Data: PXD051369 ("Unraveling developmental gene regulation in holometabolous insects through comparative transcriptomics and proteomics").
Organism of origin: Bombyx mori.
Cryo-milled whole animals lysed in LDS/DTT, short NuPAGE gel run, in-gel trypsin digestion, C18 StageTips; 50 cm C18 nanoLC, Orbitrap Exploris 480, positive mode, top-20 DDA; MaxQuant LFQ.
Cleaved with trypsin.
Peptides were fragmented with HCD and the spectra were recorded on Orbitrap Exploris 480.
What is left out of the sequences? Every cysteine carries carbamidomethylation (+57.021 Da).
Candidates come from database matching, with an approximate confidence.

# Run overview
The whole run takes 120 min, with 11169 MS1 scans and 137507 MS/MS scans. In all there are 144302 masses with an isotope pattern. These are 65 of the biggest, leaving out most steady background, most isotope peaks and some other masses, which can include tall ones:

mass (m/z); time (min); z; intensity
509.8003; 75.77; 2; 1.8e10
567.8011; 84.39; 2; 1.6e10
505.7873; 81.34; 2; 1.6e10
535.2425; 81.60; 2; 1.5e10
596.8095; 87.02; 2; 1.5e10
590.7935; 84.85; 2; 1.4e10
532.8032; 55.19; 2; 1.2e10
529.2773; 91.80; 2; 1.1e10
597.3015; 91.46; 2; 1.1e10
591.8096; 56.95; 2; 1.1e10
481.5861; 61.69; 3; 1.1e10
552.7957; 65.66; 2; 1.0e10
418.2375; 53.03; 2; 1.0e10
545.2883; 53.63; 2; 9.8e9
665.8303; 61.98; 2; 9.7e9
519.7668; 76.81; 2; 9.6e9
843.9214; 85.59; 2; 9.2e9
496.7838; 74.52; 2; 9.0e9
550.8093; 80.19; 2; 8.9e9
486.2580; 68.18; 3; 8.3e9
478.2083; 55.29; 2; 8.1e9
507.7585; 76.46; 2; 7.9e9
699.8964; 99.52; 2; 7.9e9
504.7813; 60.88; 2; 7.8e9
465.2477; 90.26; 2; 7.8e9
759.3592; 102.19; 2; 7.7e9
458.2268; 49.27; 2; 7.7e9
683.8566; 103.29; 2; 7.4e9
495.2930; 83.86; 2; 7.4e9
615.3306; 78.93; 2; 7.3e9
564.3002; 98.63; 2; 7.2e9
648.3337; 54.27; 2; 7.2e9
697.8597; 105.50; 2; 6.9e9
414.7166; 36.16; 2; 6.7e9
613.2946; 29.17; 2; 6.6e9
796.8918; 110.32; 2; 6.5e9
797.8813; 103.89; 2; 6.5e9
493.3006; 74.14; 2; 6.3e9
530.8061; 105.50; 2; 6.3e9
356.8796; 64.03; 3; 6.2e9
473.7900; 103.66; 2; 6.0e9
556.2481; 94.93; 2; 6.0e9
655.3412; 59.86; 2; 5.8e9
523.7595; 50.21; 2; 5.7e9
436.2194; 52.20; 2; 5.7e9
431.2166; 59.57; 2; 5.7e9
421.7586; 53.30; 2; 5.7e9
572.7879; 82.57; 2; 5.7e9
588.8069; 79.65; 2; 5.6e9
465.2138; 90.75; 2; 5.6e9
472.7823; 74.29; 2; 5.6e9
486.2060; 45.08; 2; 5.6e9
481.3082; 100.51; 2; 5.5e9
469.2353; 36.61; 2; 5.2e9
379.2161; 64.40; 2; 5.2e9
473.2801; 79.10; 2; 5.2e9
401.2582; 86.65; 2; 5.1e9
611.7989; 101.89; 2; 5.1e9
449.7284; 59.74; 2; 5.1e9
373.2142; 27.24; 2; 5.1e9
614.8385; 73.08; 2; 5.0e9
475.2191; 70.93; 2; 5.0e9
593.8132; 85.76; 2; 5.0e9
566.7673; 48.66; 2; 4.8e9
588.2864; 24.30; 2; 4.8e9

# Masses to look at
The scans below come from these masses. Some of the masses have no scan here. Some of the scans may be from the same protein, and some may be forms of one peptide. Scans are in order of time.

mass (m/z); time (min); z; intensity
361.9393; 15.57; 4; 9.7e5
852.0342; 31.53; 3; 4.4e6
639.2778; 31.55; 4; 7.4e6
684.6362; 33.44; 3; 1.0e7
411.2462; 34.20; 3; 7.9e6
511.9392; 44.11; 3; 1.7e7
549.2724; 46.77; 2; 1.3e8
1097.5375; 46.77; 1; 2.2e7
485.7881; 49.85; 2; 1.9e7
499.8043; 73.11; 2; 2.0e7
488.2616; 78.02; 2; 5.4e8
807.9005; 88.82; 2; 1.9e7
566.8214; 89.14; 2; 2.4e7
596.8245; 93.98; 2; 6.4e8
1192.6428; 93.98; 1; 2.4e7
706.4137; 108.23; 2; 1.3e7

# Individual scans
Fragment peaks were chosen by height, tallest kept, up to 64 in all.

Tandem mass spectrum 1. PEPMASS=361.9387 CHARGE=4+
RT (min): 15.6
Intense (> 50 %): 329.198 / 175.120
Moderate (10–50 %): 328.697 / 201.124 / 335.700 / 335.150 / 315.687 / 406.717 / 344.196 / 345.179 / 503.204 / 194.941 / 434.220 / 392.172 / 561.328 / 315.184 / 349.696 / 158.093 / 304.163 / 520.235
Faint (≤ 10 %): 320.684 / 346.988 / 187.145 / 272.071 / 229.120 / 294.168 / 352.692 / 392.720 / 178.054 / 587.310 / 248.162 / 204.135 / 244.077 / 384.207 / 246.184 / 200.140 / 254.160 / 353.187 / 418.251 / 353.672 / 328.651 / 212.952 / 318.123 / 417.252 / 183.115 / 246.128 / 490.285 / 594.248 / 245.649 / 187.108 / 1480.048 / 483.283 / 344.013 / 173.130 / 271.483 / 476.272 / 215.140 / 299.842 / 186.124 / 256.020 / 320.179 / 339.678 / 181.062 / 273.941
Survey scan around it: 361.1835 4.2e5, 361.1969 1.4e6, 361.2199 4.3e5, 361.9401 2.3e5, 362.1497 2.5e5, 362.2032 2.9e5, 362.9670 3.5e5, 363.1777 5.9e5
Match: RPVHAHNIQGCR
Assignment confidence: 99%
Close rivals: -
Assigned peaks: 175.120 = y1, 335.150 = y2, 392.172 = y3, 520.235 = y4, 254.160 = b2, 490.285 = b4, 245.649 = b4(2+), 561.328 = b5, 349.696 = b6(2+), 406.717 = b7(2+), 271.483 = b7(3+), 158.093 = y1-NH3, 318.123 = y2-NH3, 503.204 = y4-NH3

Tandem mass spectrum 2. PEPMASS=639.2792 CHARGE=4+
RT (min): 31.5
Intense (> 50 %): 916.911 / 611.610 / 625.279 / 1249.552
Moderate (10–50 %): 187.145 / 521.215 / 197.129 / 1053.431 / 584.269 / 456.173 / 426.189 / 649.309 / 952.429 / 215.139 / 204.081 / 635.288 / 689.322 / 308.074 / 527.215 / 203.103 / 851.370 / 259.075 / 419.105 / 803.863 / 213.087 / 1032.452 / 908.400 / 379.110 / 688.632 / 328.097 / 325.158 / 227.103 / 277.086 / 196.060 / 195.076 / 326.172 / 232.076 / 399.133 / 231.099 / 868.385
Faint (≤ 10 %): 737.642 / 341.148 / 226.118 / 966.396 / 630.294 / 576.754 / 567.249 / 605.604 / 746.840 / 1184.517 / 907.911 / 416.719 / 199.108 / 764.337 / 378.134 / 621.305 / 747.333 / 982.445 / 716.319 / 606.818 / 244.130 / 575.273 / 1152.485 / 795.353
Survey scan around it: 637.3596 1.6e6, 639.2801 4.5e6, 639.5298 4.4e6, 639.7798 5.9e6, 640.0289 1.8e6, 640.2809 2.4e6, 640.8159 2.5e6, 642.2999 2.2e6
Match: LTEM[+15.9949]CAPENDKPVSDSDKGCER
Assignment confidence: 99%
Close rivals: -
Assigned peaks: 521.215 = y4, 649.309 = y5, 325.158 = y5(2+), 764.337 = y6, 851.370 = y7, 426.189 = y7(2+), 966.396 = y8, 1053.431 = y9, 527.215 = y9(2+), 576.754 = y10(2+), 1249.552 = y11, 625.279 = y11(2+), 689.322 = y12(2+), 746.840 = y13(2+), 803.863 = y14(2+), 868.385 = y15(2+), 916.911 = y16(2+), 611.610 = y16(3+), 952.429 = y17(2+), 635.288 = y17(3+), 1032.452 = y18(2+), 688.632 = y18(3+), 737.642 = y19(3+), 215.139 = b2, 795.353 = y14-NH3(2+), 907.911 = y16-H2O(2+), 908.400 = y16-NH3(2+), 197.129 = b2-H2O, 326.172 = b3-H2O, 187.145 = a2, 199.108 = int PE-CO, 203.103 = int TE-CO, 204.081 = int CA-CO, 213.087 = int TE-H2O, 227.103 = int PE, 231.099 = int TE, 232.076 = int CA, 244.130 = int DK, 259.075 = int EM[+15.9949]-H2O, 277.086 = int EM[+15.9949], 308.074 = int M[+15.9949]C, 341.148 = int PEN, 378.134 = int TEM[+15.9949], 379.110 = int M[+15.9949]CA, 456.173 = int PEND, 584.269 = int PENDK

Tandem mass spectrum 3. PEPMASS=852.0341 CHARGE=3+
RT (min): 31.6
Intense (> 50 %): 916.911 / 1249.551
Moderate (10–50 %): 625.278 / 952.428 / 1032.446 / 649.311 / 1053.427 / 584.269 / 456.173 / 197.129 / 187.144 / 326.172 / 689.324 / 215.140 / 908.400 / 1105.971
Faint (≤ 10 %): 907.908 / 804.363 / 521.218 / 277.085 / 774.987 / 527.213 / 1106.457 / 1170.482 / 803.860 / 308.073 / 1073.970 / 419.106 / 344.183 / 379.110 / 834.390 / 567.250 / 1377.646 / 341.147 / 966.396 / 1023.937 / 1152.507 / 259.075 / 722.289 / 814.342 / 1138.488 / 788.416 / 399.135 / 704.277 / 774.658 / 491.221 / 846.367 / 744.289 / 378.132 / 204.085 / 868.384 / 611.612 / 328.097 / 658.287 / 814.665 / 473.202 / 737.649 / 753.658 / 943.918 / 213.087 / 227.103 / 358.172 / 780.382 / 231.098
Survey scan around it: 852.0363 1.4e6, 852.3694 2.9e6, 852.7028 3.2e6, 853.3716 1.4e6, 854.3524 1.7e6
Same neutral mass as scan 2, at another charge and at about the same time. Recurring here: that scan's y11(2+), y12(2+), y14(2+), y15(2+), y16(2+), y17(2+), y18(2+) and y19(3+).
Match: LTEM[+15.9949]CAPENDKPVSDSDKGCER
Assignment confidence: 99%
Close rivals: -
Assigned peaks: 521.218 = y4, 649.311 = y5, 966.396 = y8, 1053.427 = y9, 527.213 = y9(2+), 1152.507 = y10, 1249.551 = y11, 625.278 = y11(2+), 1377.646 = y12, 689.324 = y12(2+), 803.860 = y14(2+), 868.384 = y15(2+), 916.911 = y16(2+), 952.428 = y17(2+), 1032.446 = y18(2+), 1105.971 = y19(2+), 737.649 = y19(3+), 1170.482 = y20(2+), 814.342 = y21(3+), 215.140 = b2, 344.183 = b3, 491.221 = b4, 722.289 = b6, 907.908 = y16-H2O(2+), 908.400 = y16-NH3(2+), 943.918 = y17-NH3(2+), 1023.937 = y18-NH3(2+), 1073.970 = y19-CH4SO(2+), 1138.488 = y20-CH4SO(2+), 197.129 = b2-H2O, 326.172 = b3-H2O, 473.202 = b4-H2O, 658.287 = b6-CH4SO, 704.277 = b6-H2O, 187.144 = a2, 846.367 = precursor-NH3(3+), 213.087 = int TE-H2O, 227.103 = int PE, 231.098 = int TE, 259.075 = int EM[+15.9949]-H2O, 277.085 = int EM[+15.9949], 308.073 = int M[+15.9949]C, 341.147 = int PEN, 358.172 = int NDK, 378.132 = int TEM[+15.9949], 379.110 = int M[+15.9949]CA, 456.173 = int PEND, 584.269 = int PENDK, 804.363 = y14(2+) 13C

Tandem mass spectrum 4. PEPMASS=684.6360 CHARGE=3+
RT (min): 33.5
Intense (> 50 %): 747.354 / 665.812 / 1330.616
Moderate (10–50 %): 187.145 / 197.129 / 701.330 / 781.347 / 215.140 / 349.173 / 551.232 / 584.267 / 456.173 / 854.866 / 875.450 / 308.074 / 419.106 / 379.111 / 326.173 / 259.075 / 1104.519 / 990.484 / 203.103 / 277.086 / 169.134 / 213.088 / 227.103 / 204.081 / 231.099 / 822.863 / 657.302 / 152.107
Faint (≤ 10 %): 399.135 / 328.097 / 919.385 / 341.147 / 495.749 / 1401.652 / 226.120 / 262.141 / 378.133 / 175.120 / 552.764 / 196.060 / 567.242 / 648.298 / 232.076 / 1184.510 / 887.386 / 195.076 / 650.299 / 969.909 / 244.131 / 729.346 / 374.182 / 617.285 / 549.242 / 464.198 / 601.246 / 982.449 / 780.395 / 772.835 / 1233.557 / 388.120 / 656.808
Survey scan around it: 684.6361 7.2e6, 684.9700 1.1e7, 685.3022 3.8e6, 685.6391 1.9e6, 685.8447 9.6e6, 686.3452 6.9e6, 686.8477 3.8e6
Relative to scan 3, this peptide measures about 502.19 Da lighter. Shared peaks include that scan's b2. Shifted by that mass, divided by the ion's charge: scan 3's y8 to 464.198 (y4 here), y9 to 551.232 (y5 here), y10 to 650.299 (y6 here), y11 to 747.354 (y7 here), y11(2+) to 374.182 (y7(2+) here).
Match: LTEM[+15.9949]CAPENDKPVSDSDK
Assignment confidence: 99%
Close rivals: -
Assigned peaks: 262.141 = y2, 349.173 = y3, 464.198 = y4, 551.232 = y5, 650.299 = y6, 747.354 = y7, 374.182 = y7(2+), 875.450 = y8, 990.484 = y9, 1104.519 = y10, 552.764 = y10(2+), 1233.557 = y11, 617.285 = y11(2+), 1330.616 = y12, 665.812 = y12(2+), 1401.652 = y13, 701.330 = y13(2+), 781.347 = y14(2+), 854.866 = y15(2+), 919.385 = y16(2+), 969.909 = y17(2+), 215.140 = b2, 244.131 = y2-H2O, 729.346 = y7-H2O, 656.808 = y12-H2O(2+), 657.302 = y12-NH3(2+), 772.835 = y14-NH3(2+), 822.863 = y15-CH4SO(2+), 887.386 = y16-CH4SO(2+), 197.129 = b2-H2O, 326.173 = b3-H2O, 187.145 = a2, 203.103 = int TE-CO, 204.081 = int CA-CO, 213.088 = int TE-H2O, 227.103 = int PE, 231.099 = int TE, 232.076 = int CA, 259.075 = int EM[+15.9949]-H2O, 277.086 = int EM[+15.9949], 308.074 = int M[+15.9949]C, 341.147 = int PEN, 378.133 = int TEM[+15.9949], 379.111 = int M[+15.9949]CA, 456.173 = int PEND, 584.267 = int PENDK, 601.246 = int PVSDSD

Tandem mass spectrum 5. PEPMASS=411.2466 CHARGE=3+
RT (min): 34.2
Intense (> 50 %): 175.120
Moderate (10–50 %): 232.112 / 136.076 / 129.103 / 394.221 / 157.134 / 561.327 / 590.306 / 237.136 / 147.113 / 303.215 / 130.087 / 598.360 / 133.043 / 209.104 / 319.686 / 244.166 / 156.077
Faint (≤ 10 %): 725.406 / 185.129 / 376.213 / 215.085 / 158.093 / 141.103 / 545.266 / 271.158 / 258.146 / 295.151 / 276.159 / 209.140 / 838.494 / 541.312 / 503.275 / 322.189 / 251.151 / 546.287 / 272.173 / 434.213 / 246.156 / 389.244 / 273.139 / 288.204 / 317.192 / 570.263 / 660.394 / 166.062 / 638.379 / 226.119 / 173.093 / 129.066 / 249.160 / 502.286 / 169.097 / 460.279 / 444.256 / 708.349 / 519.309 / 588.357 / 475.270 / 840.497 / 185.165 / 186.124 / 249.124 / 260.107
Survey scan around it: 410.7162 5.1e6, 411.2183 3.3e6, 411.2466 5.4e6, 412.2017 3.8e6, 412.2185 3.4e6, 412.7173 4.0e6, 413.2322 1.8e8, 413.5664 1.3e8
Match: ALAHLHLGDKR at M+1
Assignment confidence: 90%
Close rivals: -
Assigned peaks: 175.120 = y1, 303.215 = y2, 725.406 = y6, 838.494 = y7, 185.129 = b2, 322.189 = b6(2+), 158.093 = y1-NH3, 157.134 = a2

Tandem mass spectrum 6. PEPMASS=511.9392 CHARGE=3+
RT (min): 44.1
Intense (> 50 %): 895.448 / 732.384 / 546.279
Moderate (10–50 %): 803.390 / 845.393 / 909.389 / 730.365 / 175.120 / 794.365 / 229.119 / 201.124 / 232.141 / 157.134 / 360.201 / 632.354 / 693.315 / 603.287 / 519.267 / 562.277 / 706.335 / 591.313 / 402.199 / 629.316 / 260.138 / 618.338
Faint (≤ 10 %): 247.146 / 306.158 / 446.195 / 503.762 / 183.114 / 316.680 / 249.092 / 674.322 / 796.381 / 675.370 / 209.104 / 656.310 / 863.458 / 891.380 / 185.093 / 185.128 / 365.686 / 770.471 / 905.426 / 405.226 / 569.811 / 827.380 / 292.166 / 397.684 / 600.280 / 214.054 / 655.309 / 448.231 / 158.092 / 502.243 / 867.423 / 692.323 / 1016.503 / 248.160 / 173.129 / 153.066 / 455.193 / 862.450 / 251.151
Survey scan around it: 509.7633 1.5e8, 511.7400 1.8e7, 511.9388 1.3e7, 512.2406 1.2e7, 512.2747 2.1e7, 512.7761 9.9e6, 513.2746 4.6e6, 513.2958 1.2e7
Match: LPAHVNVPDNQTTK
Assignment confidence: 90%
Close rivals: -
Assigned peaks: 248.160 = y2, 591.313 = y5, 706.335 = y6, 803.390 = y7, 402.199 = y7(2+), 1016.503 = y9, 632.354 = b6, 316.680 = b6(2+)

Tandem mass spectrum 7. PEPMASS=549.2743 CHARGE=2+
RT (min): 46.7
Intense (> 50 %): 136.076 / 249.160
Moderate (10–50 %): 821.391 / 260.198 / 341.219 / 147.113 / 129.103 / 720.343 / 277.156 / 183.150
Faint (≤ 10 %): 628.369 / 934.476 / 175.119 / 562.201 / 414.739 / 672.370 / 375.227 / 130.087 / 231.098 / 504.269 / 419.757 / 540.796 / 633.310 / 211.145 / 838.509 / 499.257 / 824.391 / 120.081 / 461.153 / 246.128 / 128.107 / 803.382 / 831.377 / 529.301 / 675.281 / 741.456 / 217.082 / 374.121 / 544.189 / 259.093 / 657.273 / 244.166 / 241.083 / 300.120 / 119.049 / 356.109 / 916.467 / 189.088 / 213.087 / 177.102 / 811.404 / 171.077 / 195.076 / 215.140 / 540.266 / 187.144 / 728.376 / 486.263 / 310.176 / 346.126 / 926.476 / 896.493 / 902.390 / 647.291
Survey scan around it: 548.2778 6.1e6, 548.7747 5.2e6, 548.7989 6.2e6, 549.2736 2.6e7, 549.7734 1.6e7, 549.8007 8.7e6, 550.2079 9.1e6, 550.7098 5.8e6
Match: YLTSEEDLK
Assignment confidence: 99%
Close rivals: -
Assigned peaks: 147.113 = y1, 260.198 = y2, 375.227 = y3, 504.269 = y4, 633.310 = y5, 720.343 = y6, 821.391 = y7, 934.476 = y8, 277.156 = b2, 129.103 = y1-H2O, 130.087 = y1-NH3, 803.382 = y7-H2O, 916.467 = y8-H2O, 249.160 = a2, 540.266 = precursor-H2O(2+), 171.077 = int TS-H2O, 187.144 = int LT-CO, 189.088 = int TS, 215.140 = int LT, 217.082 = int SE, 231.098 = int EE-CO, 241.083 = int EE-H2O, 259.093 = int EE, 346.126 = int SEE, 356.109 = int EED-H2O, 374.121 = int EED, 461.153 = int SEED, 136.076 = immonium Y

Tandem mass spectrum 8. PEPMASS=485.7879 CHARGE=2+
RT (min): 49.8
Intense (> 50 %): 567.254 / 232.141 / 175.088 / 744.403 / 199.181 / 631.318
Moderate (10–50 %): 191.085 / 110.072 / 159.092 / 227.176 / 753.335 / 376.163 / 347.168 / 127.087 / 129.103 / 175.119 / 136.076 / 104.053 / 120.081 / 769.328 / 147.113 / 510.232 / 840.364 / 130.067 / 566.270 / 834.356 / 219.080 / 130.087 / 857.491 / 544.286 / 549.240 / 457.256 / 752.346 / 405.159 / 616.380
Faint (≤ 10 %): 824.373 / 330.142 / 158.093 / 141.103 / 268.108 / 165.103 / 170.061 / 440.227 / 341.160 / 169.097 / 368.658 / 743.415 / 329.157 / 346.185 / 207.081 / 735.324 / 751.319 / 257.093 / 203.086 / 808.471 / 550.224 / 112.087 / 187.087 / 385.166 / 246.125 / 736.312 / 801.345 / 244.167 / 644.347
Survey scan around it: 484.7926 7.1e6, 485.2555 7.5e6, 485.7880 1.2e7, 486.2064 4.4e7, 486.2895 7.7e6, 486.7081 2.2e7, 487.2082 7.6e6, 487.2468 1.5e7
Match: ILISSPNAR
Assignment confidence: 95%
Close rivals: -
Assigned peaks: 175.119 = y1, 457.256 = y4, 544.286 = y5, 631.318 = y6, 744.403 = y7, 857.491 = y8, 227.176 = b2, 158.093 = y1-NH3, 440.227 = y4-NH3, 199.181 = a2, 112.087 = immonium R-NH3

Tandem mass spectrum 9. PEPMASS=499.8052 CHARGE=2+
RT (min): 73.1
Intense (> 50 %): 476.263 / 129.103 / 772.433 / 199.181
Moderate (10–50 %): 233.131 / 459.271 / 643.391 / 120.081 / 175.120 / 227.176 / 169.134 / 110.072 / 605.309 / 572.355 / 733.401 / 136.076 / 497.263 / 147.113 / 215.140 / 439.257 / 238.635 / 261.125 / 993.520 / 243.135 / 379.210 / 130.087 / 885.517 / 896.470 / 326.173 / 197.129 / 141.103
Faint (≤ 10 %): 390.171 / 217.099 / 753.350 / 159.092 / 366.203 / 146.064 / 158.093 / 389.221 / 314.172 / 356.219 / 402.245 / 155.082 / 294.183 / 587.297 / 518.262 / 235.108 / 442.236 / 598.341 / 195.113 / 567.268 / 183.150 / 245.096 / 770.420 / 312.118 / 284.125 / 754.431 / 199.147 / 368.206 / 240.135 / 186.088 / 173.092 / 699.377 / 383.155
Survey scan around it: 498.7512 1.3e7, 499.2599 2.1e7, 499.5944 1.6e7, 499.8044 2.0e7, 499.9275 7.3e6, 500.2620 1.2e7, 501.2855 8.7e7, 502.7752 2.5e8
Match: LLEALGGAVR
Assignment confidence: 99%
Close rivals: -
Assigned peaks: 175.120 = y1, 402.245 = y4, 459.271 = y5, 572.355 = y6, 643.391 = y7, 772.433 = y8, 885.517 = y9, 227.176 = b2, 356.219 = b3, 158.093 = y1-NH3, 199.181 = a2, 186.088 = int GGA, 314.172 = int LEA
Likely interfering peptide: M[+15.9949]IELPYKEPGFR (3+, m/z 499.26): 261.125 = b2, 379.210 = y3, 390.171 = b3, 476.263 = y4, 605.309 = y5, 733.401 = y6, 896.470 = y7, 993.520 = y8

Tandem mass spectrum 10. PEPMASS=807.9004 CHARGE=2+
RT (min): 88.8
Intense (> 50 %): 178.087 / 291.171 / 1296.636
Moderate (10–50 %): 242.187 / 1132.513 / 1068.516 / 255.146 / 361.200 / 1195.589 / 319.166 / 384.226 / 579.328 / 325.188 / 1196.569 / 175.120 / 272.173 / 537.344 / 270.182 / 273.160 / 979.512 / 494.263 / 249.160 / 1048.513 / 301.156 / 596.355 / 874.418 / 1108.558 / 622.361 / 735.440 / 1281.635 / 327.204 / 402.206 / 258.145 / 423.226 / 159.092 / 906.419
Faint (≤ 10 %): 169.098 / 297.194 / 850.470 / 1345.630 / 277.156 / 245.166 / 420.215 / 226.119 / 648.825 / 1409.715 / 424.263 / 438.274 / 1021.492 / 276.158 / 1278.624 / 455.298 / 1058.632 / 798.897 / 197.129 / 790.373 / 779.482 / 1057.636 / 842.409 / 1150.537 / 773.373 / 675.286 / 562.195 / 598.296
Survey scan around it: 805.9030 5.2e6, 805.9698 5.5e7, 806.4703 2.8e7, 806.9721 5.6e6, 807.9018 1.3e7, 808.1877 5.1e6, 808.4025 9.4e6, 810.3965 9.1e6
Match: [+42.0106]-YLTSEEDLKAFEK
Assignment confidence: 65%
Close rivals: -
Assigned peaks: 276.158 = y2, 423.226 = y3, 494.263 = y4, 622.361 = y5, 735.440 = y6, 850.470 = y7, 979.512 = y8, 1108.558 = y9, 1195.589 = y10, 598.296 = y10(2+), 1296.636 = y11, 648.825 = y11(2+), 1409.715 = y12, 319.166 = b2, 420.215 = b3, 258.145 = y2-H2O, 1278.624 = y11-H2O, 301.156 = b2-H2O, 402.206 = b3-H2O, 178.087 = a1, 291.171 = a2, 798.897 = precursor-H2O(2+), 242.187 = int LK

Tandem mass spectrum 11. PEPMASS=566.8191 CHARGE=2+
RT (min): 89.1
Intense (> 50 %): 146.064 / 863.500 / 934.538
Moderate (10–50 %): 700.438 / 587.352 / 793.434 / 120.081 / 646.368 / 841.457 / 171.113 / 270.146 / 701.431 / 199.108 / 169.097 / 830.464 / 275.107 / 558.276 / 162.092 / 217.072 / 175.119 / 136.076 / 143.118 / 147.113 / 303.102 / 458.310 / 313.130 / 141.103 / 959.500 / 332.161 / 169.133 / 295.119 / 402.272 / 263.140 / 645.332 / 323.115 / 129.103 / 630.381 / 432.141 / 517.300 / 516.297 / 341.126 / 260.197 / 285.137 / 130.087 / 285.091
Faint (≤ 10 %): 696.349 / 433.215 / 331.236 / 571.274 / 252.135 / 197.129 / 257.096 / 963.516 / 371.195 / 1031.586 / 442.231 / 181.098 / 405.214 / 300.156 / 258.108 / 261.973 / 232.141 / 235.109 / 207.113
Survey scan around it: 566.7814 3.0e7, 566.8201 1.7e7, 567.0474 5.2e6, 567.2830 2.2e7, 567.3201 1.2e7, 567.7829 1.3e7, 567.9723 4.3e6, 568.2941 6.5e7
Match: TPAYIEILGR
Assignment confidence: 90%
Close rivals: -
Assigned peaks: 175.119 = y1, 232.141 = y2, 458.310 = y4, 587.352 = y5, 700.438 = y6, 863.500 = y7, 934.538 = y8, 1031.586 = y9, 516.297 = y9(2+), 199.108 = b2, 270.146 = b3, 181.098 = b2-H2O, 252.135 = b3-H2O, 171.113 = a2, 332.161 = int PAY, 136.076 = immonium Y

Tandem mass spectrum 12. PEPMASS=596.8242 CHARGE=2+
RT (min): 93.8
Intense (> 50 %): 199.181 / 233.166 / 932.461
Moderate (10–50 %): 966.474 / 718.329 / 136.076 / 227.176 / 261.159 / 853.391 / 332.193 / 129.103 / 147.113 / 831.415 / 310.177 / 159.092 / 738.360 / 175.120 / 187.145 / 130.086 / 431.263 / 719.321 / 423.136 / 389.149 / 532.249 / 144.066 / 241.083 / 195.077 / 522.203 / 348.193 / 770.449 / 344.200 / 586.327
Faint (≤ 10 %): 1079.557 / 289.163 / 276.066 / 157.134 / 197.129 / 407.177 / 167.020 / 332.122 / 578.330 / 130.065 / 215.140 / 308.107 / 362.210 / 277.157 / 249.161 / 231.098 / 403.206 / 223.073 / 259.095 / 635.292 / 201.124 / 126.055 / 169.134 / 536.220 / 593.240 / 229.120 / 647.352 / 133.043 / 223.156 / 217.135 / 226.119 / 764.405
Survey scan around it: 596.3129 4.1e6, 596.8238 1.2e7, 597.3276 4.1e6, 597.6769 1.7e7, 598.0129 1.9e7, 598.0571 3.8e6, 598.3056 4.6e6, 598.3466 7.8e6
Match: LLLDCFVANK
Assignment confidence: 99%
Close rivals: -
Assigned peaks: 147.113 = y1, 261.159 = y2, 332.193 = y3, 431.263 = y4, 578.330 = y5, 738.360 = y6, 853.391 = y7, 966.474 = y8, 1079.557 = y9, 227.176 = b2, 129.103 = y1-H2O, 130.086 = y1-NH3, 199.181 = a2, 389.149 = int LDC, 407.177 = int CFV, 423.136 = int DCF, 522.203 = int DCFV, 536.220 = int LDCF, 133.043 = immonium C(cam)
Likely interfering peptide: FITLWENNR (2+, m/z 596.81): 175.120 = y1, 289.163 = y2, 362.210 = b3, 403.206 = y3, 532.249 = y4, 718.329 = y5, 831.415 = y6, 932.461 = y7

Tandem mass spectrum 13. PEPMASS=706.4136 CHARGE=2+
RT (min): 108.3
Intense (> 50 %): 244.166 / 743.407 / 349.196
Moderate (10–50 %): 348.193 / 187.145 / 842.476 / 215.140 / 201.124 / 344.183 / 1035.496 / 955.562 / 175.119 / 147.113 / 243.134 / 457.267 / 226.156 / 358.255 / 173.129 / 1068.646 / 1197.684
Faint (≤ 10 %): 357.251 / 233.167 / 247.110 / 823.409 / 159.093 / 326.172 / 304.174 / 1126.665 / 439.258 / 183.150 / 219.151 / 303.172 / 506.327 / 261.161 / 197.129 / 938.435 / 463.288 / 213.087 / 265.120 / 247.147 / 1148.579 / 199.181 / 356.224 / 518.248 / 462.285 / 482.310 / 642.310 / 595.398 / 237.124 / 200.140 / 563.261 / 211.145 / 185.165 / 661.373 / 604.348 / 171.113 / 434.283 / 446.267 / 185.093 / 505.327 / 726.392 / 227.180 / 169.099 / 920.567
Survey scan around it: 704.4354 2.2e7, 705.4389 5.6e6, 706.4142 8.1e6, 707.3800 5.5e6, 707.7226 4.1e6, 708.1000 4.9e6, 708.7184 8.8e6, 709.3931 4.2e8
Match: TLELIVPALTDAR
Assignment confidence: 99%
Close rivals: -
Assigned peaks: 175.119 = y1, 743.407 = y7, 842.476 = y8, 955.562 = y9, 1068.646 = y10, 1197.684 = y11, 215.140 = b2, 344.183 = b3, 457.267 = b4, 197.129 = b2-H2O, 326.172 = b3-H2O, 439.258 = b4-H2O, 187.145 = a2

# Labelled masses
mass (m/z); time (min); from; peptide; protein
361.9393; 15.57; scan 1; RPVHAHNIQGCR; UBR-type domain-containing protein (A0A8R2M1Z7)
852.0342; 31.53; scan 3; LTEM[+15.9949]CAPENDKPVSDSDKGCER; fmxg2I3
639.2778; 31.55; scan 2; LTEM[+15.9949]CAPENDKPVSDSDKGCER; fmxg2I3
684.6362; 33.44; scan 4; LTEM[+15.9949]CAPENDKPVSDSDK; fmxg2I3
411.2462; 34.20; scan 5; ALAHLHLGDKR at M+1; UBR-type domain-containing protein (A0A8R2M1Z7)
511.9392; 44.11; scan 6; LPAHVNVPDNQTTK; UBR-type domain-containing protein (A0A8R2M1Z7)
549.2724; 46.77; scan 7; YLTSEEDLK; fmxg2I3
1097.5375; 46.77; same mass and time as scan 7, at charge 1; YLTSEEDLK; fmxg2I3
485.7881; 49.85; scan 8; ILISSPNAR; UBR-type domain-containing protein (A0A8R2M1Z7)
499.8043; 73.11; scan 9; LLEALGGAVR; UBR-type domain-containing protein (A0A8R2M1Z7)
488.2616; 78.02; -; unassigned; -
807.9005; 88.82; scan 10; [+42.0106]-YLTSEEDLKAFEK (uncertain); fmxg2I3, if the peptide is right
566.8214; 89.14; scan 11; TPAYIEILGR; UBR-type domain-containing protein (A0A8R2M1Z7)
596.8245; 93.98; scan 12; LLLDCFVANK; fmxg2I3
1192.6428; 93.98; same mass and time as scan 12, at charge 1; LLLDCFVANK; fmxg2I3
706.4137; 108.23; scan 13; TLELIVPALTDAR; UBR-type domain-containing protein (A0A8R2M1Z7)

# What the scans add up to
- Scans 1, 5, 6, 8, 9, 11 and 13: 7 peptides of UBR-type domain-containing protein (A0A8R2M1Z7). These scans cover residues 154-167, 1289-1301, 1386-1394, 1845-1856, 1875-1884, 1902-1912 and 2441-2450 of its 5256 residues.
- Scans 2, 3, 4, 7 and 12: 4 peptides of Odorant binding protein (fmxg2I3, C0SQ80). These scans cover residues 96-104, 109-130 and 133-142 of its 150 residues. Scan 10 may belong here too.